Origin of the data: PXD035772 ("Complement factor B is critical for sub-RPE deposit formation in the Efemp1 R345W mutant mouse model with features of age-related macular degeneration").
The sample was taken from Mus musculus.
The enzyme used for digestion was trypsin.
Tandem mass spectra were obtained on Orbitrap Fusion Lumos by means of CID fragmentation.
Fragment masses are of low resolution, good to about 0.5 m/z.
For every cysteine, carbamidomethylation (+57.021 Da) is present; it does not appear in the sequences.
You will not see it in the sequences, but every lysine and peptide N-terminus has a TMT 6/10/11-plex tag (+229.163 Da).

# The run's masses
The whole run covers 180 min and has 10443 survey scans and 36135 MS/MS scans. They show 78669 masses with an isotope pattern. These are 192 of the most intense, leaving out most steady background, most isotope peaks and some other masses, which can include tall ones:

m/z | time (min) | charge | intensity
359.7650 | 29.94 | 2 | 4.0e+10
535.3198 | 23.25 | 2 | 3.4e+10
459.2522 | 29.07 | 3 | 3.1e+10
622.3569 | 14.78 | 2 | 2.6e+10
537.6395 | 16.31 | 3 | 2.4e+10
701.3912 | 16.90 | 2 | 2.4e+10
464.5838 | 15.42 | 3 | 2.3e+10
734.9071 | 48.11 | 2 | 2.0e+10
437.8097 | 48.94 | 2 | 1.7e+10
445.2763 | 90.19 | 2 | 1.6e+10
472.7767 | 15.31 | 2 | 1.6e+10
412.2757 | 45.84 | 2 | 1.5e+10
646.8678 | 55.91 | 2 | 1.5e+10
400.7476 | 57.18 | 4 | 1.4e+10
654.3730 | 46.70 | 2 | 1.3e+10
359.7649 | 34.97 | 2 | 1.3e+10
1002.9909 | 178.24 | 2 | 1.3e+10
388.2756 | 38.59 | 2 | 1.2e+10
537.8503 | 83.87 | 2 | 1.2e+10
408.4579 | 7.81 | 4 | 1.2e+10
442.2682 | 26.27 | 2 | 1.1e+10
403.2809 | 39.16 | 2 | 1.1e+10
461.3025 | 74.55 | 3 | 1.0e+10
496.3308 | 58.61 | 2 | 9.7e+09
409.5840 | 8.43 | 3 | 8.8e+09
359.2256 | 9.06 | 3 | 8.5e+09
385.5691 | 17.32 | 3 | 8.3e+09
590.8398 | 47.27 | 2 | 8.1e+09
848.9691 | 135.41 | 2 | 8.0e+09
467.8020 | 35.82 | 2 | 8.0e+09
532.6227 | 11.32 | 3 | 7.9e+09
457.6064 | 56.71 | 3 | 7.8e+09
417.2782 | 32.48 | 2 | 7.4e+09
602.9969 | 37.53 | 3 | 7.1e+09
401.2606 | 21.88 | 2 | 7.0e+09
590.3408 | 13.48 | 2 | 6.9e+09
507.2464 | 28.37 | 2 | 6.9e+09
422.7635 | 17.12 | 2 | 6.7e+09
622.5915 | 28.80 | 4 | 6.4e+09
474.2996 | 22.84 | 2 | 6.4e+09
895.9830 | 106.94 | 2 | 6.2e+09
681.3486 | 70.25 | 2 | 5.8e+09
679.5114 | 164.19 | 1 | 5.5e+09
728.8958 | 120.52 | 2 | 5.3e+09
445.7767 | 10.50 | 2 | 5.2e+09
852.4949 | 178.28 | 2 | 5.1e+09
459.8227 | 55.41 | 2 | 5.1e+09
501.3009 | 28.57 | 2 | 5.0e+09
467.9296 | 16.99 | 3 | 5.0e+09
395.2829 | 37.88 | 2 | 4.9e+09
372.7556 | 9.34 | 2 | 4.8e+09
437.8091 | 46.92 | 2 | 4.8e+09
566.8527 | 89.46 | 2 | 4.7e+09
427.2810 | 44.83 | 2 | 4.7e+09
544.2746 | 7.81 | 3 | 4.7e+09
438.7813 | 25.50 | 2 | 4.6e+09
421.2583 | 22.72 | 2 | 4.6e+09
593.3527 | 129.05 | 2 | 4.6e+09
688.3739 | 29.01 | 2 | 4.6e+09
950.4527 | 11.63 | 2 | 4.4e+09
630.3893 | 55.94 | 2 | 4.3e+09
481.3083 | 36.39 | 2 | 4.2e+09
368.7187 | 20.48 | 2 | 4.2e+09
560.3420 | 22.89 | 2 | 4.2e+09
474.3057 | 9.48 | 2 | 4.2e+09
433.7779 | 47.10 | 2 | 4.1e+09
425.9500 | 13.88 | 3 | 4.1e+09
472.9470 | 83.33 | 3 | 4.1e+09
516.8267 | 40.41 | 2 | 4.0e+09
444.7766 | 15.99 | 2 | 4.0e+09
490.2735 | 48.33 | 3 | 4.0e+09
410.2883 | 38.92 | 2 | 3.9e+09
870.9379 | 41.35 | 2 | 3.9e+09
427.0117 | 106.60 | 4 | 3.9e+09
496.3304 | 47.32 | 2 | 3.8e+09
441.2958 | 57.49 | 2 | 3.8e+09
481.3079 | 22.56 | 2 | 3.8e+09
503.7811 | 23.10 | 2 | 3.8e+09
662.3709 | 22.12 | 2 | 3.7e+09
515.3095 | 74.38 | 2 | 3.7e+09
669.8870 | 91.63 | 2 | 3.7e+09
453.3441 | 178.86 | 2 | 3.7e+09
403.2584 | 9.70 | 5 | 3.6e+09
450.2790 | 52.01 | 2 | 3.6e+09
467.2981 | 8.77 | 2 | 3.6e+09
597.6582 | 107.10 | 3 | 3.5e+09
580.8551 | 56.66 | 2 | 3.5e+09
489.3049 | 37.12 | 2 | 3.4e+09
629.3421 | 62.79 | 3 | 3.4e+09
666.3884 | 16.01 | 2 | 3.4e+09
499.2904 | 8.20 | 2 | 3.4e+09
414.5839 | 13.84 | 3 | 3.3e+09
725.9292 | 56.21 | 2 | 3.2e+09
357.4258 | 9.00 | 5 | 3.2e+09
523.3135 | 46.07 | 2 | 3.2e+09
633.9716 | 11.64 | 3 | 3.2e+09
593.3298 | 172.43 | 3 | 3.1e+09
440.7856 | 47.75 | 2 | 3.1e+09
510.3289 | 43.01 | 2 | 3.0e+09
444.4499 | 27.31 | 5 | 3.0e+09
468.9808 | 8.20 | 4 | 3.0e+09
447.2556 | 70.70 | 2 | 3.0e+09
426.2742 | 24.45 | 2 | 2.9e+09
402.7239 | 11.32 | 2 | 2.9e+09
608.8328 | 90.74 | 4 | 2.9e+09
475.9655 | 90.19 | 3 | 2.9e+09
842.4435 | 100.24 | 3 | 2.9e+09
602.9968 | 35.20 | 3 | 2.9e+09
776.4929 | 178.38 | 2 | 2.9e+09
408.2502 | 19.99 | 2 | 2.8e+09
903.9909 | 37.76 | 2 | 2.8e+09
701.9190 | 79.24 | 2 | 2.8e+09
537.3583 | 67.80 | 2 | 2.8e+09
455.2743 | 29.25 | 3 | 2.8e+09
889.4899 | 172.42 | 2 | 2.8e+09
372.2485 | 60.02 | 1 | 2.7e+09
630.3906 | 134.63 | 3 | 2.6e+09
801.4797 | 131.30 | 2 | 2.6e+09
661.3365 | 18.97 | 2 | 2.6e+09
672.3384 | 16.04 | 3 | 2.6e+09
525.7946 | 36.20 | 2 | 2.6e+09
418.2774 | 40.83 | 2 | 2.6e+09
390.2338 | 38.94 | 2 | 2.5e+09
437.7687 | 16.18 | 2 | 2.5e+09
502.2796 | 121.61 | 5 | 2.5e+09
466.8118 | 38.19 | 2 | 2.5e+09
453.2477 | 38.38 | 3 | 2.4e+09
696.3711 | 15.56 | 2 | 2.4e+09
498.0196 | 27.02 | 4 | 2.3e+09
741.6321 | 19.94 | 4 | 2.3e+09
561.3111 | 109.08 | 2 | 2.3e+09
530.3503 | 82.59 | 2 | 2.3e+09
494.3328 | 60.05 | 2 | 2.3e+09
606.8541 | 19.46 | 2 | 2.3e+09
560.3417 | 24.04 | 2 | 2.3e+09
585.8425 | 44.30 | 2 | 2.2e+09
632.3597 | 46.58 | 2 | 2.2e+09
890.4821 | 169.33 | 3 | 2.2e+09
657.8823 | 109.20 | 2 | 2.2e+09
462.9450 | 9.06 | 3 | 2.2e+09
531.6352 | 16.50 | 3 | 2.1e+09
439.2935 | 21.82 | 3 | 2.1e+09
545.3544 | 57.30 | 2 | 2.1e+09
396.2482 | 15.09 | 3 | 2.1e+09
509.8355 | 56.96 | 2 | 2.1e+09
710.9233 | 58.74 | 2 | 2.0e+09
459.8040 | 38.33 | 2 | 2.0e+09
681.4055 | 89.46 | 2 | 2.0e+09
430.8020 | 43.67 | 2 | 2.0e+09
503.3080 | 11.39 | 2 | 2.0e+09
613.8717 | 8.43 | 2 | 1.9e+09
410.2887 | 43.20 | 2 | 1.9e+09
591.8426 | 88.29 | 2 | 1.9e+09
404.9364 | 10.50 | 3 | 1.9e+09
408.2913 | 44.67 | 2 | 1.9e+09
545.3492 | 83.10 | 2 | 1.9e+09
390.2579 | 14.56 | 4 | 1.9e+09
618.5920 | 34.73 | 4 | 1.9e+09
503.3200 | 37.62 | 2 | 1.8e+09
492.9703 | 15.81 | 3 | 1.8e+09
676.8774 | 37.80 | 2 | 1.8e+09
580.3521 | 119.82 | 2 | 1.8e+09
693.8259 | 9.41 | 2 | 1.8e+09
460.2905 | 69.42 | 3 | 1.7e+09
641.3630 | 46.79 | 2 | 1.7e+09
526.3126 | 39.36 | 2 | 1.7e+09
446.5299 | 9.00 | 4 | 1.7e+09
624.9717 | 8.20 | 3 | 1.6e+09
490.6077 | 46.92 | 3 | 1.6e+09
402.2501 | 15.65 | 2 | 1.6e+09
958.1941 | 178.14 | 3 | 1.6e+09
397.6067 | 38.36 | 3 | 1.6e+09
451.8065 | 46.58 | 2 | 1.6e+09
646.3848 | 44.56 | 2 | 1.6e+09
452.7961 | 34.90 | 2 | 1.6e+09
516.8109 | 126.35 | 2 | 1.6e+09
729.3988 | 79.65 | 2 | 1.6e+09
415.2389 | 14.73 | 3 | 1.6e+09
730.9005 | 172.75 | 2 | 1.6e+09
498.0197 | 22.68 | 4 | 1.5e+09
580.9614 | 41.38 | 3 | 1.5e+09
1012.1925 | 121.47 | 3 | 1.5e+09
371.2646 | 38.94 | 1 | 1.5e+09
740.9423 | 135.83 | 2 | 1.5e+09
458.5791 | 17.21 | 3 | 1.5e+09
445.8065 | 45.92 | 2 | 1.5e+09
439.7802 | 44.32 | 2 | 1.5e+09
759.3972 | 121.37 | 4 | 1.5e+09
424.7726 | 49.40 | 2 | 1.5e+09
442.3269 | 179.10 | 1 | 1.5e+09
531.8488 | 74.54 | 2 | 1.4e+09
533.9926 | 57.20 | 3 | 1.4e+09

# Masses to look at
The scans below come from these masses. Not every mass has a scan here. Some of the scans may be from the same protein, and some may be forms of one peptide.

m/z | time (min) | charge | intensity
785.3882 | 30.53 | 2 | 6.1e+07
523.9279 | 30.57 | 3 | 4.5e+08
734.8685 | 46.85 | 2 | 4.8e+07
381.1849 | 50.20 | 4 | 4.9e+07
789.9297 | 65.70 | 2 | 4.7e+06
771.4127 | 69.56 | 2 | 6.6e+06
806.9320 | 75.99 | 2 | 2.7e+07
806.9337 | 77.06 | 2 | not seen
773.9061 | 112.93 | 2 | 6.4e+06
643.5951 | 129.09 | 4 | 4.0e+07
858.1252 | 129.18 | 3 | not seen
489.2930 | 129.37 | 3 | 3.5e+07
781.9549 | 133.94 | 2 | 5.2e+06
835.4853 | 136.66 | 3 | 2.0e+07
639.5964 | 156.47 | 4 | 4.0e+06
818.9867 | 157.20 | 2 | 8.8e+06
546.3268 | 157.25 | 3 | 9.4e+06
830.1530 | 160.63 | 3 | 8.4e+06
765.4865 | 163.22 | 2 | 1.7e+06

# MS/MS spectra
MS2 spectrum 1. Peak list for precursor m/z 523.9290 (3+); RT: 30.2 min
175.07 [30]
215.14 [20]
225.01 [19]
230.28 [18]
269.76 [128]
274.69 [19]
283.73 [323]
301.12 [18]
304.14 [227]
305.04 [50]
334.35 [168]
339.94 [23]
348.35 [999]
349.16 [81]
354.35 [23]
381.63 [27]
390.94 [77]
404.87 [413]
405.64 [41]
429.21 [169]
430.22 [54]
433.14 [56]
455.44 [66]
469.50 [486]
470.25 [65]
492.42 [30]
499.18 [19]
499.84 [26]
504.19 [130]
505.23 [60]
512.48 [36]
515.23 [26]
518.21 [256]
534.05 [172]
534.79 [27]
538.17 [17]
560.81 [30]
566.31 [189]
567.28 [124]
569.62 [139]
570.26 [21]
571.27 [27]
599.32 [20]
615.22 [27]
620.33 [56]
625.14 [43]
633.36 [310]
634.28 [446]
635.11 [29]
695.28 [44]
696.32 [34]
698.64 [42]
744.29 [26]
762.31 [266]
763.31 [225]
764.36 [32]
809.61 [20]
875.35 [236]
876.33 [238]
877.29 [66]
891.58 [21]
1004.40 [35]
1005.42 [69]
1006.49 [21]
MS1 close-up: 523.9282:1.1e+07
Interpreted peaks: 175.07 = y1; 304.14 = y2; 433.14 = y3; 504.19 = y4; 633.36 = y5; 762.31 = y6; 381.63 = y6^2+; 875.35 = y7; 1004.40 = y8; 571.27 = y9^2+; 301.12 = b1; 429.21 = b2; 566.31 = b3; 283.73 = b3^2+; 695.28 = b4; 348.35 = b4^2+; 404.87 = b5^2+; 469.50 = b6^2+; 534.05 = b7^2+; 569.62 = b8^2+; 634.28 = b9^2+; 615.22 = y5-H2O; 744.29 = y6-H2O; 518.21 = parent-H2O^3+; 430.22 = b2 isotope
Putative peptide: AQHELEEAEER - very strong, 99%
Protein: Myosin-3 (Myh3, P13541)

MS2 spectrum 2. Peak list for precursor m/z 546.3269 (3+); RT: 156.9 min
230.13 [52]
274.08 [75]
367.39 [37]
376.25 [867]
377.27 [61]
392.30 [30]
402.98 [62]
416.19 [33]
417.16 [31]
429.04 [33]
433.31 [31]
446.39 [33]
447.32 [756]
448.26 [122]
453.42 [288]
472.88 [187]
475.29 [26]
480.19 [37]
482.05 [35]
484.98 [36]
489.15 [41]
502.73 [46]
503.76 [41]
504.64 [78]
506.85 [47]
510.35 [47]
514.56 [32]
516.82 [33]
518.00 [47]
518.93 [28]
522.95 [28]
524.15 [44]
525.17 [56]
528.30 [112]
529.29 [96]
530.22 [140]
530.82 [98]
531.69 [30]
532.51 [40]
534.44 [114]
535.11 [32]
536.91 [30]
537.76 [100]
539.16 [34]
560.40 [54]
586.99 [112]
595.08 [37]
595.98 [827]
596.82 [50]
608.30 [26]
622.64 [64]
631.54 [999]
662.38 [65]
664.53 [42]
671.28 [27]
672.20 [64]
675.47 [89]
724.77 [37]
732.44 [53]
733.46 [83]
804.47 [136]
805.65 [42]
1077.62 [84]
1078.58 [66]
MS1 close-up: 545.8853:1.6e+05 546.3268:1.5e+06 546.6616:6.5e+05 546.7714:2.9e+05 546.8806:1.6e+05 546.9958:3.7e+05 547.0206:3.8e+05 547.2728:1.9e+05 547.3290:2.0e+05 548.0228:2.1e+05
Interpreted peaks: 376.25 = y1; 447.32 = y2; 560.40 = y3; 675.47 = y4; 732.44 = y5; 662.38 = b4; 733.46 = b5; 804.47 = b6; 453.42 = b7^2+; 1077.62 = b9; 595.98 = b10^2+; 631.54 = b11^2+; 472.88 = b8-H2O^2+; 530.22 = b9-H2O^2+; 586.99 = b10-H2O^2+ or y10-NH3^2+; 805.65 = b6 isotope; 1078.58 = b9 isotope
Putative peptide: FATIAATGDLAK - very strong, 99%
Protein: Myosin-3 (Myh3, P13541)

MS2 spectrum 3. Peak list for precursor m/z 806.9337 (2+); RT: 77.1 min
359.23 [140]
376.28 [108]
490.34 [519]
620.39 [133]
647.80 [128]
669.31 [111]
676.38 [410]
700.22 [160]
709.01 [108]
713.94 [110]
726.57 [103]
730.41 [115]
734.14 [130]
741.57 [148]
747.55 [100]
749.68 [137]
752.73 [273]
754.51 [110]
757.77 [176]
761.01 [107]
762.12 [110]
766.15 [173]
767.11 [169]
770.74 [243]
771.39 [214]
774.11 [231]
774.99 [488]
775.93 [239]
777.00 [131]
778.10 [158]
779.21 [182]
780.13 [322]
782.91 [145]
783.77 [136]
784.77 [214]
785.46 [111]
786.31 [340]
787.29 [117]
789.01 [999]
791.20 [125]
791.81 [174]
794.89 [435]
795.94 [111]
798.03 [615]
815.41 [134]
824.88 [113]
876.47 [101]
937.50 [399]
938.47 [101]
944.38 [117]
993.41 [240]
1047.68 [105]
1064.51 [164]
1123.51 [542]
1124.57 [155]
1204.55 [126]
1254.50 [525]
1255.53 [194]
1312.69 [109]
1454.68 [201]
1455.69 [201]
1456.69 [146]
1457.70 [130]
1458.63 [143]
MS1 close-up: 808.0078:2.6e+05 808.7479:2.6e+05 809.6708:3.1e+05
Interpreted peaks: 376.28 = y1; 490.34 = y3; 676.38 = y5; 993.41 = y8; 1064.51 = y9; 1312.69 = y11; 620.39 = b4; 937.50 = b7; 1123.51 = b9; 359.23 = y1-NH3; 798.03 = parent-H2O^2+; 938.47 = b7 isotope; 1124.57 = b9 isotope
Putative peptide: ATFATTDADGGK - very strong, 99%
Protein: Myosin-3 (Myh3, P13541)

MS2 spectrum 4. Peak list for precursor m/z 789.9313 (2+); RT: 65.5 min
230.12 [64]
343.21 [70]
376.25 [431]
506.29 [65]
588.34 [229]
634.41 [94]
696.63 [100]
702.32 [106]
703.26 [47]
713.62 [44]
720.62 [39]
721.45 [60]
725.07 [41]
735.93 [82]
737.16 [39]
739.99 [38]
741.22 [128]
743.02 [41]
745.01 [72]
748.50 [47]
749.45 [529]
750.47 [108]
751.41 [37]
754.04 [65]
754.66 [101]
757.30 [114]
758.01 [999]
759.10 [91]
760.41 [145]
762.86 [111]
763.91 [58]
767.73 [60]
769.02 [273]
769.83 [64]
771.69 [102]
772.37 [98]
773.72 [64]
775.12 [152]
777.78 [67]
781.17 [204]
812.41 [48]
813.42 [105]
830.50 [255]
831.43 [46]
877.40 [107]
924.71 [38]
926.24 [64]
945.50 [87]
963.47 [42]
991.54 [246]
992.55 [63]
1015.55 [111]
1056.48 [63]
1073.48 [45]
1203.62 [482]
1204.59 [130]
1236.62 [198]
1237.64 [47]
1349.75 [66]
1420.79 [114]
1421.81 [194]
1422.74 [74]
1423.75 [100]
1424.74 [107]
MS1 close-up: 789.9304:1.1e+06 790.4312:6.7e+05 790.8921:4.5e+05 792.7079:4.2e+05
Interpreted peaks: 376.25 = y1; 588.34 = y3; 702.32 = y4; 830.50 = y5; 945.50 = y6; 1073.48 = y7; 1236.62 = y8; 343.21 = b1; 506.29 = b2; 634.41 = b3; 749.45 = b4; 877.40 = b5; 991.54 = b6; 1203.62 = b8; 812.41 = y5-H2O; 813.42 = y5-NH3; 1056.48 = y7-NH3; 721.45 = a4; 963.47 = a6; 781.17 = parent-H2O^2+; 703.26 = y4 isotope; 750.47 = b4 isotope; 831.43 = y5 isotope; 992.55 = b6 isotope; 1204.59 = b8 isotope; 1237.64 = y8 isotope
Putative peptide: LYQDQNPDK - very strong, 99%
Protein: Guanine nucleotide-binding protein subunit alpha-14 (Gna14, P30677)

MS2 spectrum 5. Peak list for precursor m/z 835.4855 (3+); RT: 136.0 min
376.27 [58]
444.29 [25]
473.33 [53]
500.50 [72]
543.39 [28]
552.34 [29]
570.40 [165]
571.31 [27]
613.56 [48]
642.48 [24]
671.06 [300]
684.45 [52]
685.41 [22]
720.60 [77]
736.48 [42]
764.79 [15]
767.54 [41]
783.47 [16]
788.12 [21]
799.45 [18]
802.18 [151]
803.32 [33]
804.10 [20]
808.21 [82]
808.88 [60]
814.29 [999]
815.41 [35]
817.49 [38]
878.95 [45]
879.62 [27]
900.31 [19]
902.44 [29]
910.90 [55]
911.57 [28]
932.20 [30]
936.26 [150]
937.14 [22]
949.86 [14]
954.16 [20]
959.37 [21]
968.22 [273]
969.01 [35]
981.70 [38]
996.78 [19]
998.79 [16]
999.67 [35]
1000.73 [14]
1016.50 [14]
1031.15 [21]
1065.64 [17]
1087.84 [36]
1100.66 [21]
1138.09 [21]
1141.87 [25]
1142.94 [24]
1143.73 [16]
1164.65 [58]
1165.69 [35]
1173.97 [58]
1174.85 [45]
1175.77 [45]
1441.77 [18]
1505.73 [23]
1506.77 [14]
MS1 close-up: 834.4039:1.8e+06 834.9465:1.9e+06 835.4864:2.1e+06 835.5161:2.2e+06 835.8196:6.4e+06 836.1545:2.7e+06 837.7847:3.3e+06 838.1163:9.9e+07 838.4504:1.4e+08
Interpreted peaks: 376.27 = y1; 473.33 = y2; 570.40 = y3; 684.45 = y4; 902.44 = y6; 1164.65 = y8; 1505.73 = y11; 932.20 = y12^2+; 1031.15 = y14^2+; 1087.84 = y15^2+; 444.29 = b2; 543.39 = b3; 642.48 = b4; 999.67 = b5; 500.50 = b5^2+; 613.56 = b7^2+; 671.06 = b8^2+; 720.60 = b9^2+; 802.18 = b10^2+; 968.22 = b13^2+; 552.34 = y3-H2O; 571.31 = y3 isotope; 685.41 = y4 isotope; 1000.73 = b5 isotope; 1165.69 = y8 isotope; 1506.77 = y11 isotope
Putative peptide: TLVVKPEDVYAM[Oxidation]NPPK - very strong, 99%
Protein: Myosin-3 (Myh3, P13541)

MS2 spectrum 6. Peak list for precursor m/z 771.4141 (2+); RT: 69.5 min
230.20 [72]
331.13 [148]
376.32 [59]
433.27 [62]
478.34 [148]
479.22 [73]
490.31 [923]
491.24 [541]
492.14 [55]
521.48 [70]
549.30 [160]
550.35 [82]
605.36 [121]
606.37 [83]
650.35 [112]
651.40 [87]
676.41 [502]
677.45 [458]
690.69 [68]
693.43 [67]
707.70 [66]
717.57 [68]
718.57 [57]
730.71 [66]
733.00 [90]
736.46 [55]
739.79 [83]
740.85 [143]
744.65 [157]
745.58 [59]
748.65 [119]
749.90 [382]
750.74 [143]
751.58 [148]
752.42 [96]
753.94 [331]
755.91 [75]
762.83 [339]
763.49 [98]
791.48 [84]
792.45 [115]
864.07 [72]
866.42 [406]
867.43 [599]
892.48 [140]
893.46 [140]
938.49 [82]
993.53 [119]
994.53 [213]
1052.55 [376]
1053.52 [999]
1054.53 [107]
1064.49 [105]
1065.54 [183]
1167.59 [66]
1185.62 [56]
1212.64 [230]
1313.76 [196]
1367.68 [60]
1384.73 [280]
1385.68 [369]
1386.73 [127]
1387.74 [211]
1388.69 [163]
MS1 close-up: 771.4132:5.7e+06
Relative to scan 3, the neutral mass is about 71.04 Da lighter. Shared peaks include that scan's y1, y3, y5, y8 and y9. Shifted by that mass: scan 3's b4 to 549.30 (b3 here), b7 to 866.42 (b6 here), b9 to 1052.55 (b8 here).
Interpreted peaks: 376.32 = y1; 433.27 = y2; 490.31 = y3; 605.36 = y4; 676.41 = y5; 791.48 = y6; 892.48 = y7; 993.53 = y8; 1064.49 = y9; 331.13 = b1; 478.34 = b2; 549.30 = b3; 650.35 = b4; 866.42 = b6; 1052.55 = b8; 521.48 = a3; 762.83 = parent-H2O^2+
Putative peptide: TFATTDADGGK - very strong, 99%
Protein: Myosin-3 (Myh3, P13541)

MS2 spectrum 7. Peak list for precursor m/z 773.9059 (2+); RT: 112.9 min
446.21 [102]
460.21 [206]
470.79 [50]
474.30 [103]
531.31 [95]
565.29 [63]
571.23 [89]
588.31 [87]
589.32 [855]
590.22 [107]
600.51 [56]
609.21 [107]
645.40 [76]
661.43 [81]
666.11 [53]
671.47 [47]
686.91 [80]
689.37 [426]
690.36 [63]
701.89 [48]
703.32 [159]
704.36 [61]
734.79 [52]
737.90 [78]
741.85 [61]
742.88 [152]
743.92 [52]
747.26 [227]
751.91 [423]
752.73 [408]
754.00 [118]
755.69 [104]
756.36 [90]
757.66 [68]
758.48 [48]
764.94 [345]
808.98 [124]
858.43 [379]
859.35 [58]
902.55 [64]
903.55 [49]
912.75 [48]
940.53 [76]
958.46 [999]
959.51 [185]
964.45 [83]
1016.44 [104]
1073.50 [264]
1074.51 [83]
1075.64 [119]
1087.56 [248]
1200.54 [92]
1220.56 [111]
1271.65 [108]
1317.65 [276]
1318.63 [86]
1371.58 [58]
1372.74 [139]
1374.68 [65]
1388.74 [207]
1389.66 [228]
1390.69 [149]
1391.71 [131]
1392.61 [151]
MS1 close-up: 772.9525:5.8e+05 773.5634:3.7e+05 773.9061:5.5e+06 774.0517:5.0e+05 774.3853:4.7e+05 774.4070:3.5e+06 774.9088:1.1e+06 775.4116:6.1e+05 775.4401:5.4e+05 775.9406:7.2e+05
Interpreted peaks: 460.21 = y4; 589.32 = y5; 858.43 = y8; 959.51 = y9; 1016.44 = y10; 1073.50 = y11; 1220.56 = y12; 474.30 = b2; 531.31 = b3; 588.31 = b4; 689.37 = b5; 958.46 = b8; 1087.56 = b9; 1200.54 = b10; 1271.65 = b11; 1372.74 = b12; 671.47 = b5-H2O; 940.53 = b8-H2O; 446.21 = a2; 661.43 = a5; 764.94 = parent-H2O^2+; 590.22 = y5 isotope; 690.36 = b5 isotope; 859.35 = y8 isotope; 1074.51 = y11 isotope
Putative peptide: PFGGTPGDELATR - very strong, 99%
Protein: GIT ArfGAP 1 (Git1, Q5F258)

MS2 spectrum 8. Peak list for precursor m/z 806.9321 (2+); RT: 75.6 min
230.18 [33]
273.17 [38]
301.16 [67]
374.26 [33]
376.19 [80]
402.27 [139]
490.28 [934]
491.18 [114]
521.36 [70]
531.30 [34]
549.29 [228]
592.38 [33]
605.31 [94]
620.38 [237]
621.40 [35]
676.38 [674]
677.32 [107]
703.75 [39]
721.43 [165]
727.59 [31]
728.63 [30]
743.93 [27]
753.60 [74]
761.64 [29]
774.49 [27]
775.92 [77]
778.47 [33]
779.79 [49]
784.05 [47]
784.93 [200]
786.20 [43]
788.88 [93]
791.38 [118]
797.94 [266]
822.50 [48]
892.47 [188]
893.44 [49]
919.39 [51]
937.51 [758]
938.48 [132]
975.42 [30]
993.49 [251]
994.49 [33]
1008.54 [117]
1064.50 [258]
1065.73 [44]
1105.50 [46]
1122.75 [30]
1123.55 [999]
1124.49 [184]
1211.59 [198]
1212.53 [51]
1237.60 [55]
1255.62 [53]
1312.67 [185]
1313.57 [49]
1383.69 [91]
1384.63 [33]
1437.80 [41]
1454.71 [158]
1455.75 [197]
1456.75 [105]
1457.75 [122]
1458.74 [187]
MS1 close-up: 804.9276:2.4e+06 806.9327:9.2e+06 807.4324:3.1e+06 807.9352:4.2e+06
The same precursor as scan 3, but 2 min earlier. Shared peaks include scan 3's b7, b9, y1, y3, y5, y8, y9 and y11.
Interpreted peaks: 376.19 = y1; 490.28 = y3; 605.31 = y4; 676.38 = y5; 791.38 = y6; 892.47 = y7; 993.49 = y8; 1064.50 = y9; 1211.59 = y10; 1312.67 = y11; 301.16 = b1; 402.27 = b2; 549.29 = b3; 620.38 = b4; 721.43 = b5; 822.50 = b6; 937.51 = b7; 1008.54 = b8; 1123.55 = b9; 1237.60 = b11; 975.42 = y8-H2O; 531.30 = b3-H2O; 919.39 = b7-H2O; 1105.50 = b9-H2O; 273.17 = a1; 374.26 = a2; 521.36 = a3; 592.38 = a4; 797.94 = parent-H2O^2+; 491.18 = y3 isotope; 621.40 = b4 isotope; 677.32 = y5 isotope; 893.44 = y7 isotope; 938.48 = b7 isotope; 994.49 = y8 isotope; 1124.49 = b9 isotope; 1212.53 = y10 isotope; 1313.57 = y11 isotope
Putative peptide: ATFATTDADGGK - very strong, 99%
Protein: Myosin-3 (Myh3, P13541)

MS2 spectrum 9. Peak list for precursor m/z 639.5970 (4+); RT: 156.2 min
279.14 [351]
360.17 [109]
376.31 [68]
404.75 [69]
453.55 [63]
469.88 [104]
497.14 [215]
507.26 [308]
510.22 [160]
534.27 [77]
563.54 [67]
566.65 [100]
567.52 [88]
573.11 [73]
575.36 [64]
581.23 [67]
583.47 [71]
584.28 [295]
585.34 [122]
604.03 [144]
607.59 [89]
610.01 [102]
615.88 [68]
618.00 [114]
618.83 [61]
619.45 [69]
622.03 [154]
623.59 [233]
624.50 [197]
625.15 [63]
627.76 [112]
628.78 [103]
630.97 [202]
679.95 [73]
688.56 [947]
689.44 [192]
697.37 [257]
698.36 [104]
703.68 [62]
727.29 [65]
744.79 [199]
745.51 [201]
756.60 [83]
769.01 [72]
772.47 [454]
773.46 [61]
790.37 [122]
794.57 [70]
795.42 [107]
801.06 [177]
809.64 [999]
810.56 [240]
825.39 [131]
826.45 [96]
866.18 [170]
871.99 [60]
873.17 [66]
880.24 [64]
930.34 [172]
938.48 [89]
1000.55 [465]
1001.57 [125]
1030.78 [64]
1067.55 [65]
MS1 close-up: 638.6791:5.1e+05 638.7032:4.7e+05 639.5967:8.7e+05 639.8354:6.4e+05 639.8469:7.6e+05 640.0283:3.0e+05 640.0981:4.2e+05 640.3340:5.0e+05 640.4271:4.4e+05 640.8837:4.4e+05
Interpreted peaks: 360.17 = y3; 497.14 = y4; 584.28 = y5; 697.37 = y6; 825.39 = y7; 938.48 = y8; 1067.55 = y9; 534.27 = y9^2+; 769.01 = y13^2+; 510.22 = b5^2+; 688.56 = b8^2+; 744.79 = b9^2+; 809.64 = b10^2+; 866.18 = b11^2+; 930.34 = b12^2+; 756.60 = b16^3+; 585.34 = y5 isotope; 698.36 = y6 isotope
Putative peptide: KMEGDLNEIEIQLSHANR - very strong, 99%
Protein: Myosin-3 (Myh3, P13541)

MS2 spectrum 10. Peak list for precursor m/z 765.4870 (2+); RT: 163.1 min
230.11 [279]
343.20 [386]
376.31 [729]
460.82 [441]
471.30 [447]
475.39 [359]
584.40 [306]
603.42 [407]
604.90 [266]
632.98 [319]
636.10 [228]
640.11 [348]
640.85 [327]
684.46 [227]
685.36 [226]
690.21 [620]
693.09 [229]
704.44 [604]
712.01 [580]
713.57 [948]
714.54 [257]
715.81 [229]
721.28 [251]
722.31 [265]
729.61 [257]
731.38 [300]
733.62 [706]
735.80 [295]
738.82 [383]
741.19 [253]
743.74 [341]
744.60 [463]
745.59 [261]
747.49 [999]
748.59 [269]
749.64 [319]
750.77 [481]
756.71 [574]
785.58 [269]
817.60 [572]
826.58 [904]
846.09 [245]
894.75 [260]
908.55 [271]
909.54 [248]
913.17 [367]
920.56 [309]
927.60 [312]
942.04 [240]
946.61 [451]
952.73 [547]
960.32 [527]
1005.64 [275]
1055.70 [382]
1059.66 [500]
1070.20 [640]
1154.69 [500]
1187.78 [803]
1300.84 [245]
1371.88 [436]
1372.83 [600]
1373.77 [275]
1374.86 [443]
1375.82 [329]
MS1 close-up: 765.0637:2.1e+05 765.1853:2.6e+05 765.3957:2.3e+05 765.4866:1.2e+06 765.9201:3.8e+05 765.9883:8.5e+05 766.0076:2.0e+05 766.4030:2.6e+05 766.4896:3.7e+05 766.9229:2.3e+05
Interpreted peaks: 376.31 = y1; 475.39 = y2; 603.42 = y3; 704.44 = y4; 817.60 = y5; 946.61 = y6; 1059.66 = y7; 1187.78 = y8; 343.20 = b1; 471.30 = b2; 584.40 = b3; 713.57 = b4; 826.58 = b5; 927.60 = b6; 1055.70 = b7; 1154.69 = b8; 756.71 = parent-H2O^2+; 714.54 = b4 isotope
Putative peptide: IQLELTQVK - very strong, 99%
Protein: Myosin-3 (Myh3, P13541)

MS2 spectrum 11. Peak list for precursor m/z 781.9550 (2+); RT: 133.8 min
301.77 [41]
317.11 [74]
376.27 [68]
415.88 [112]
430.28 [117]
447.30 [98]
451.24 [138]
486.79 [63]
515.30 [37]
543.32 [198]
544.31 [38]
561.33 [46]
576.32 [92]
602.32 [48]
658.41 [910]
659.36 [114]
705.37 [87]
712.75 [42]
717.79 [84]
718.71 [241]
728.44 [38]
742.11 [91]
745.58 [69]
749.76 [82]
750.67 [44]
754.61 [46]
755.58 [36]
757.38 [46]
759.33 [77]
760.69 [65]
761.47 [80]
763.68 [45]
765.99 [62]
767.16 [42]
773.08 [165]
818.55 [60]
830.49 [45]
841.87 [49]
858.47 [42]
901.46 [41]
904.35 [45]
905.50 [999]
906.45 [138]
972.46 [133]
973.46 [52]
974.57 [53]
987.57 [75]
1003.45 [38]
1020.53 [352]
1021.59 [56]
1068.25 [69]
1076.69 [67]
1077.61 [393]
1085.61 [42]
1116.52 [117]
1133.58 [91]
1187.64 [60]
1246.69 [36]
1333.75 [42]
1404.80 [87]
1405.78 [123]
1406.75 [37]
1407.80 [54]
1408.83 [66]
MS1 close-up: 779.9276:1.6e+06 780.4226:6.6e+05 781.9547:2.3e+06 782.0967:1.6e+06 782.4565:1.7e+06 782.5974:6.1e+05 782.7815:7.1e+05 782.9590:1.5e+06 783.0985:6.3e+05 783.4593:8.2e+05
Interpreted peaks: 376.27 = y1; 447.30 = y2; 576.32 = y3; 705.37 = y4; 818.55 = y5; 905.50 = y6; 1020.53 = y7; 1133.58 = y8; 1246.69 = y9; 317.11 = b1; 430.28 = b2; 543.32 = b3; 658.41 = b4; 858.47 = b6; 987.57 = b7; 1116.52 = b8; 1187.64 = b9; 1003.45 = y7-NH3; 728.44 = b5-NH3; 515.30 = a3; 830.49 = a6; 773.08 = parent-H2O^2+; 544.31 = b3 isotope; 659.36 = b4 isotope; 906.45 = y6 isotope; 1021.59 = y7 isotope
Putative peptide: SLLN[Deamidated]SLEEAK - very strong, 99%
Protein: Clusterin (Clu, Q06890)

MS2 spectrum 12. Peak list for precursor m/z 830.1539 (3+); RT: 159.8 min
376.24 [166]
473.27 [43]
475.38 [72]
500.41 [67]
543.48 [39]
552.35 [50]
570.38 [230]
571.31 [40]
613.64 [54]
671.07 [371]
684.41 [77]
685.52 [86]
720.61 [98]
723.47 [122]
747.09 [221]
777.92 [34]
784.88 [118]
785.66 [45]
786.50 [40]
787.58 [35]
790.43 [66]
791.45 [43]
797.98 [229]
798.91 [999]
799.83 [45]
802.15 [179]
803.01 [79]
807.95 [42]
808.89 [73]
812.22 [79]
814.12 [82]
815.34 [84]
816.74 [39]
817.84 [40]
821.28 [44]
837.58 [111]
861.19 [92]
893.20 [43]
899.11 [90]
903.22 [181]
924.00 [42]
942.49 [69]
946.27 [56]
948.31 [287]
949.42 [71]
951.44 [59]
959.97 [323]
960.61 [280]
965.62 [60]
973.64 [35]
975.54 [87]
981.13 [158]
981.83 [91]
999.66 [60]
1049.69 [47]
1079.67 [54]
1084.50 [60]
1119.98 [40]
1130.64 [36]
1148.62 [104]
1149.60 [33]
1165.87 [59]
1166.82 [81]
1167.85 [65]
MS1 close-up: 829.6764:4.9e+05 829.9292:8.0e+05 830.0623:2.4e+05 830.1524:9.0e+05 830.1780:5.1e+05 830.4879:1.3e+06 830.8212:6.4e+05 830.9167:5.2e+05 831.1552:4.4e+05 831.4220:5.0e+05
Compared with scan 5, this peptide measures about 15.99 Da lighter. Recurring here: that scan's b5, b8^2+, b9^2+, b10^2+, y1, y2, y3 and y4. Shifted by that mass, divided by the ion's charge: that scan's b13^2+ to 959.97, y8 to 1148.62, y12^2+ to 924.00.
Interpreted peaks: 376.24 = y1; 473.27 = y2; 570.38 = y3; 684.41 = y4; 815.34 = y5; 1049.69 = y7; 1148.62 = y8; 924.00 = y12^2+; 973.64 = y13^2+; 543.48 = b3; 999.66 = b5; 671.07 = b8^2+; 720.61 = b9^2+; 802.15 = b10^2+; 837.58 = b11^2+; 903.22 = b12^2+; 959.97 = b13^2+; 552.35 = y3-H2O; 571.31 = y3 isotope; 1149.60 = y8 isotope
Putative peptide: TLVVKPEDVYAMNPPK - very strong, 99%
Protein: Myosin-3 (Myh3, P13541)

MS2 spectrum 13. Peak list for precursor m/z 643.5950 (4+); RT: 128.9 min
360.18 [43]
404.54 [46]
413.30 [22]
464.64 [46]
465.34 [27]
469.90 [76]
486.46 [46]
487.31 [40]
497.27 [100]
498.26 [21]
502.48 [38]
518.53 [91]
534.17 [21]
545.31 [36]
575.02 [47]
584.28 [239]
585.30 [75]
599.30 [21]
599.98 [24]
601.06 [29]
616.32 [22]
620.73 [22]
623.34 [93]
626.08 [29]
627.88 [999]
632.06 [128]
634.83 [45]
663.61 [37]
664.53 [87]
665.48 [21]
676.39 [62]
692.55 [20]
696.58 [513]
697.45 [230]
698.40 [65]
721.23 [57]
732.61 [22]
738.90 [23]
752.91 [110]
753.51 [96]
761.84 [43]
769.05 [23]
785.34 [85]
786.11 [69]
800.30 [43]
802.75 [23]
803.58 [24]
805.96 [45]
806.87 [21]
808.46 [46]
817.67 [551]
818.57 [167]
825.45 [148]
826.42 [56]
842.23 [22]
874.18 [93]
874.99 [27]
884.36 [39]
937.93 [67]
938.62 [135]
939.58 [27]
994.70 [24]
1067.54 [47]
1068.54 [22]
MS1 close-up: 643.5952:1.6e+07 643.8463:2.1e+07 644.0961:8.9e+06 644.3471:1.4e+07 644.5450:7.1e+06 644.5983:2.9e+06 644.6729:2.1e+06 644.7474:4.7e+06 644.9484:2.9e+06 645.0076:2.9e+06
Against scan 9, the neutral mass is about 15.99 Da heavier. The peaks in common include that scan's y3, y4, y5, y7, y8, y9 and y13^2+. Shifted by that mass, divided by the ion's charge: that scan's b5^2+ to 518.53, b8^2+ to 696.58, b9^2+ to 752.91, b10^2+ to 817.67, b11^2+ to 874.18.
Interpreted peaks: 360.18 = y3; 497.27 = y4; 584.28 = y5; 825.45 = y7; 938.62 = y8; 1067.54 = y9; 769.05 = y13^2+; 518.53 = b5^2+; 632.06 = b7^2+; 696.58 = b8^2+; 752.91 = b9^2+; 817.67 = b10^2+; 874.18 = b11^2+; 994.70 = b13^2+; 498.26 = y4 isotope; 585.30 = y5 isotope; 939.58 = y8 isotope; 1068.54 = y9 isotope
Putative peptide: KM[Oxidation]EGDLNEIEIQLSHANR - very strong, 99%
Protein: Myosin-3 (Myh3, P13541)

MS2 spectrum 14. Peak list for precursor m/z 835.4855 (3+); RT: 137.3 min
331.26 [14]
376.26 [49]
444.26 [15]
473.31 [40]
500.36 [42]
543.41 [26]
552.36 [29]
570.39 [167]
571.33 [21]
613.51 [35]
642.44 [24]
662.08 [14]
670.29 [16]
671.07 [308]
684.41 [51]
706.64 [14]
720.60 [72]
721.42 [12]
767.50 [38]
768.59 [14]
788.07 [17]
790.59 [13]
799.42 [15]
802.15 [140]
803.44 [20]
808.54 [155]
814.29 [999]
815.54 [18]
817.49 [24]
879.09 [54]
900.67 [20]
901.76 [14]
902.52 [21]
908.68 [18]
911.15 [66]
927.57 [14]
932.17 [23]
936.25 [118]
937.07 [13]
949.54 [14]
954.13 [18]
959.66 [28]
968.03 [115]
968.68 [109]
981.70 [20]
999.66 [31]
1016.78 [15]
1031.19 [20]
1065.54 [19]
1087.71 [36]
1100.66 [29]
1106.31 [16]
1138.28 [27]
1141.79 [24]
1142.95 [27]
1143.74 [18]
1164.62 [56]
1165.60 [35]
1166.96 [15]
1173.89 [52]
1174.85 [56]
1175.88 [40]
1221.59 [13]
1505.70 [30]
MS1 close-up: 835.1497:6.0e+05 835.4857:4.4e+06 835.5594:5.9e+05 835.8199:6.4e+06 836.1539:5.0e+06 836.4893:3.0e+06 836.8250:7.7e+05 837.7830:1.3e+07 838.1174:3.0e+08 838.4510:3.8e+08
The same precursor as scan 5. Shared peaks include scan 5's y3, y4, y6, y8, y11, y12^2+, y14^2+ and y15^2+.
Interpreted peaks: 376.26 = y1; 473.31 = y2; 570.39 = y3; 684.41 = y4; 902.52 = y6; 1164.62 = y8; 1505.70 = y11; 932.17 = y12^2+; 1031.19 = y14^2+; 1087.71 = y15^2+; 444.26 = b2; 543.41 = b3; 642.44 = b4; 999.66 = b5; 500.36 = b5^2+; 613.51 = b7^2+; 671.07 = b8^2+; 720.60 = b9^2+; 802.15 = b10^2+; 911.15 = b12^2+; 968.03 = b13^2+; 552.36 = y3-H2O; 571.33 = y3 isotope; 1165.60 = y8 isotope
Putative peptide: TLVVKPEDVYAM[Oxidation]NPPK - very strong, 99%
Protein: Myosin-3 (Myh3, P13541)

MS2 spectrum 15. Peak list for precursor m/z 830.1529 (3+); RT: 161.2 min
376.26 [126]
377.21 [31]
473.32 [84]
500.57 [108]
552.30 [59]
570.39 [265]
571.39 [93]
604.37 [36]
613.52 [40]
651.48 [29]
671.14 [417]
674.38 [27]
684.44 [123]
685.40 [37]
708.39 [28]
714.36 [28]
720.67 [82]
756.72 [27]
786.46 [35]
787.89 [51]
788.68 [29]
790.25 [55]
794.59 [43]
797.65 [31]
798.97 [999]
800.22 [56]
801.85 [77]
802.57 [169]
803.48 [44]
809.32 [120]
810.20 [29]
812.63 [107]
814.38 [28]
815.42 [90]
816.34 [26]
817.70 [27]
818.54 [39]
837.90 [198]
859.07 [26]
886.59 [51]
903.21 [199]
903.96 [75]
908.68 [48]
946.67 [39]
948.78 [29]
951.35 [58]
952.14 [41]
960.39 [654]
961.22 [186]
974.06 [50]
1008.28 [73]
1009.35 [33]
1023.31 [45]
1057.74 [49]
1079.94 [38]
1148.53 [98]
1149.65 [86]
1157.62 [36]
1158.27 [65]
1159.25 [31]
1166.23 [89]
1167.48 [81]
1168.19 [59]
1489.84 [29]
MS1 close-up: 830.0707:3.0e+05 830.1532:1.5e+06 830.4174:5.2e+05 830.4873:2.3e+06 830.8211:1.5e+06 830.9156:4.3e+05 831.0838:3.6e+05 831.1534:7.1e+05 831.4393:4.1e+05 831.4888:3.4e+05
Same precursor as scan 12. Shared peaks include that scan's b12^2+, b13^2+, y1, y2, y3, y4, y5 and y8.
Interpreted peaks: 376.26 = y1; 473.32 = y2; 570.39 = y3; 684.44 = y4; 815.42 = y5; 886.59 = y6; 1148.53 = y8; 1489.84 = y11; 1023.31 = y14^2+; 500.57 = b5^2+; 613.52 = b7^2+; 671.14 = b8^2+; 720.67 = b9^2+; 837.90 = b11^2+; 903.21 = b12^2+; 960.39 = b13^2+; 377.21 = y1 isotope; 571.39 = y3 isotope; 685.40 = y4 isotope; 816.34 = y5 isotope; 1149.65 = y8 isotope
Putative peptide: TLVVKPEDVYAMNPPK - very strong, 99%
Protein: Myosin-3 (Myh3, P13541)

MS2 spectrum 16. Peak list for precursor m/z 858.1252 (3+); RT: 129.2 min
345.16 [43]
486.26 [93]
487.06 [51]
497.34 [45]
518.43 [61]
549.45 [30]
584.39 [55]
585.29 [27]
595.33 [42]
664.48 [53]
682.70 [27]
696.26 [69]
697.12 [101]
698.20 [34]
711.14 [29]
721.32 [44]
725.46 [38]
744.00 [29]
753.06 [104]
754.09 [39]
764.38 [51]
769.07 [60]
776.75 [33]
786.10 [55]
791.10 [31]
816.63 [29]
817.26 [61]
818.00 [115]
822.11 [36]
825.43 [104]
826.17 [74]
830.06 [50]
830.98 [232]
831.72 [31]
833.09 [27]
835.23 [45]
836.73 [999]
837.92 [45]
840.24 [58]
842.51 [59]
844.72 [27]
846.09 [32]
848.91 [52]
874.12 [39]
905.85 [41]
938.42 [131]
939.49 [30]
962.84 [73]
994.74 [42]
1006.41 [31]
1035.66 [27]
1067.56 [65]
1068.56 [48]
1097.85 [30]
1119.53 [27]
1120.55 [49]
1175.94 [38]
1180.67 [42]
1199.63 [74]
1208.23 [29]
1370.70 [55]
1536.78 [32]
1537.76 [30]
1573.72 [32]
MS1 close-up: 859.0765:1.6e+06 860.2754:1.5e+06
Interpreted peaks: 497.34 = y4; 584.39 = y5; 697.12 = y6; 825.43 = y7; 938.42 = y8; 1067.56 = y9; 1180.67 = y10; 1536.78 = y13; 769.07 = y13^2+; 1035.66 = b5; 753.06 = b9^2+; 874.12 = b11^2+; 994.74 = b13^2+; 585.29 = y5 isotope; 698.20 = y6 isotope; 939.49 = y8 isotope; 1068.56 = y9 isotope; 1537.76 = y13 isotope
Putative peptide: KM[Oxidation]EGDLNEIEIQLSHANR at M+1 - very strong, 99%
Protein: Myosin-3 (Myh3, P13541)

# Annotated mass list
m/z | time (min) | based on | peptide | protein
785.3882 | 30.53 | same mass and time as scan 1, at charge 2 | AQHELEEAEER | Myh3
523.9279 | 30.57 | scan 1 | AQHELEEAEER | Myh3
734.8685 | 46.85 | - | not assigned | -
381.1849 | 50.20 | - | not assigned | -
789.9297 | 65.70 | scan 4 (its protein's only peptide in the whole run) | LYQDQNPDK | Gna14 (rests on one peptide)
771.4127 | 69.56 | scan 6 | TFATTDADGGK | Myh3
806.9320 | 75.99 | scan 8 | ATFATTDADGGK | Myh3
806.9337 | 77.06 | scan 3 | ATFATTDADGGK | Myh3
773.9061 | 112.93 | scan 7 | PFGGTPGDELATR | Git1
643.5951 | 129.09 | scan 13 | KM[Oxidation]EGDLNEIEIQLSHANR | Myh3
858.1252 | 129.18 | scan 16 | KM[Oxidation]EGDLNEIEIQLSHANR at M+1 | Myh3
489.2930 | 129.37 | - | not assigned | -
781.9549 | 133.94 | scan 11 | SLLN[Deamidated]SLEEAK | Clu
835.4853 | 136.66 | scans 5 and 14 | TLVVKPEDVYAM[Oxidation]NPPK | Myh3
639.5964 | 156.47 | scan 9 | KMEGDLNEIEIQLSHANR | Myh3
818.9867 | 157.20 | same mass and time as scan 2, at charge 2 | FATIAATGDLAK | Myh3
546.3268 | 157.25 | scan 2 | FATIAATGDLAK | Myh3
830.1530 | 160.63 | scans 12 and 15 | TLVVKPEDVYAMNPPK | Myh3
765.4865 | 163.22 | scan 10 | IQLELTQVK | Myh3

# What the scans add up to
- Scans 1, 2, 3, 5, 6, 8, 9, 10, 12, 13, 14, 15 and 16: 7 peptides of Myosin-3 (Myh3, P13541). These scans cover residues 69-84, 196-207, 623-634, 1562-1570, 1618-1635 and 1900-1910 of its 1940 residues.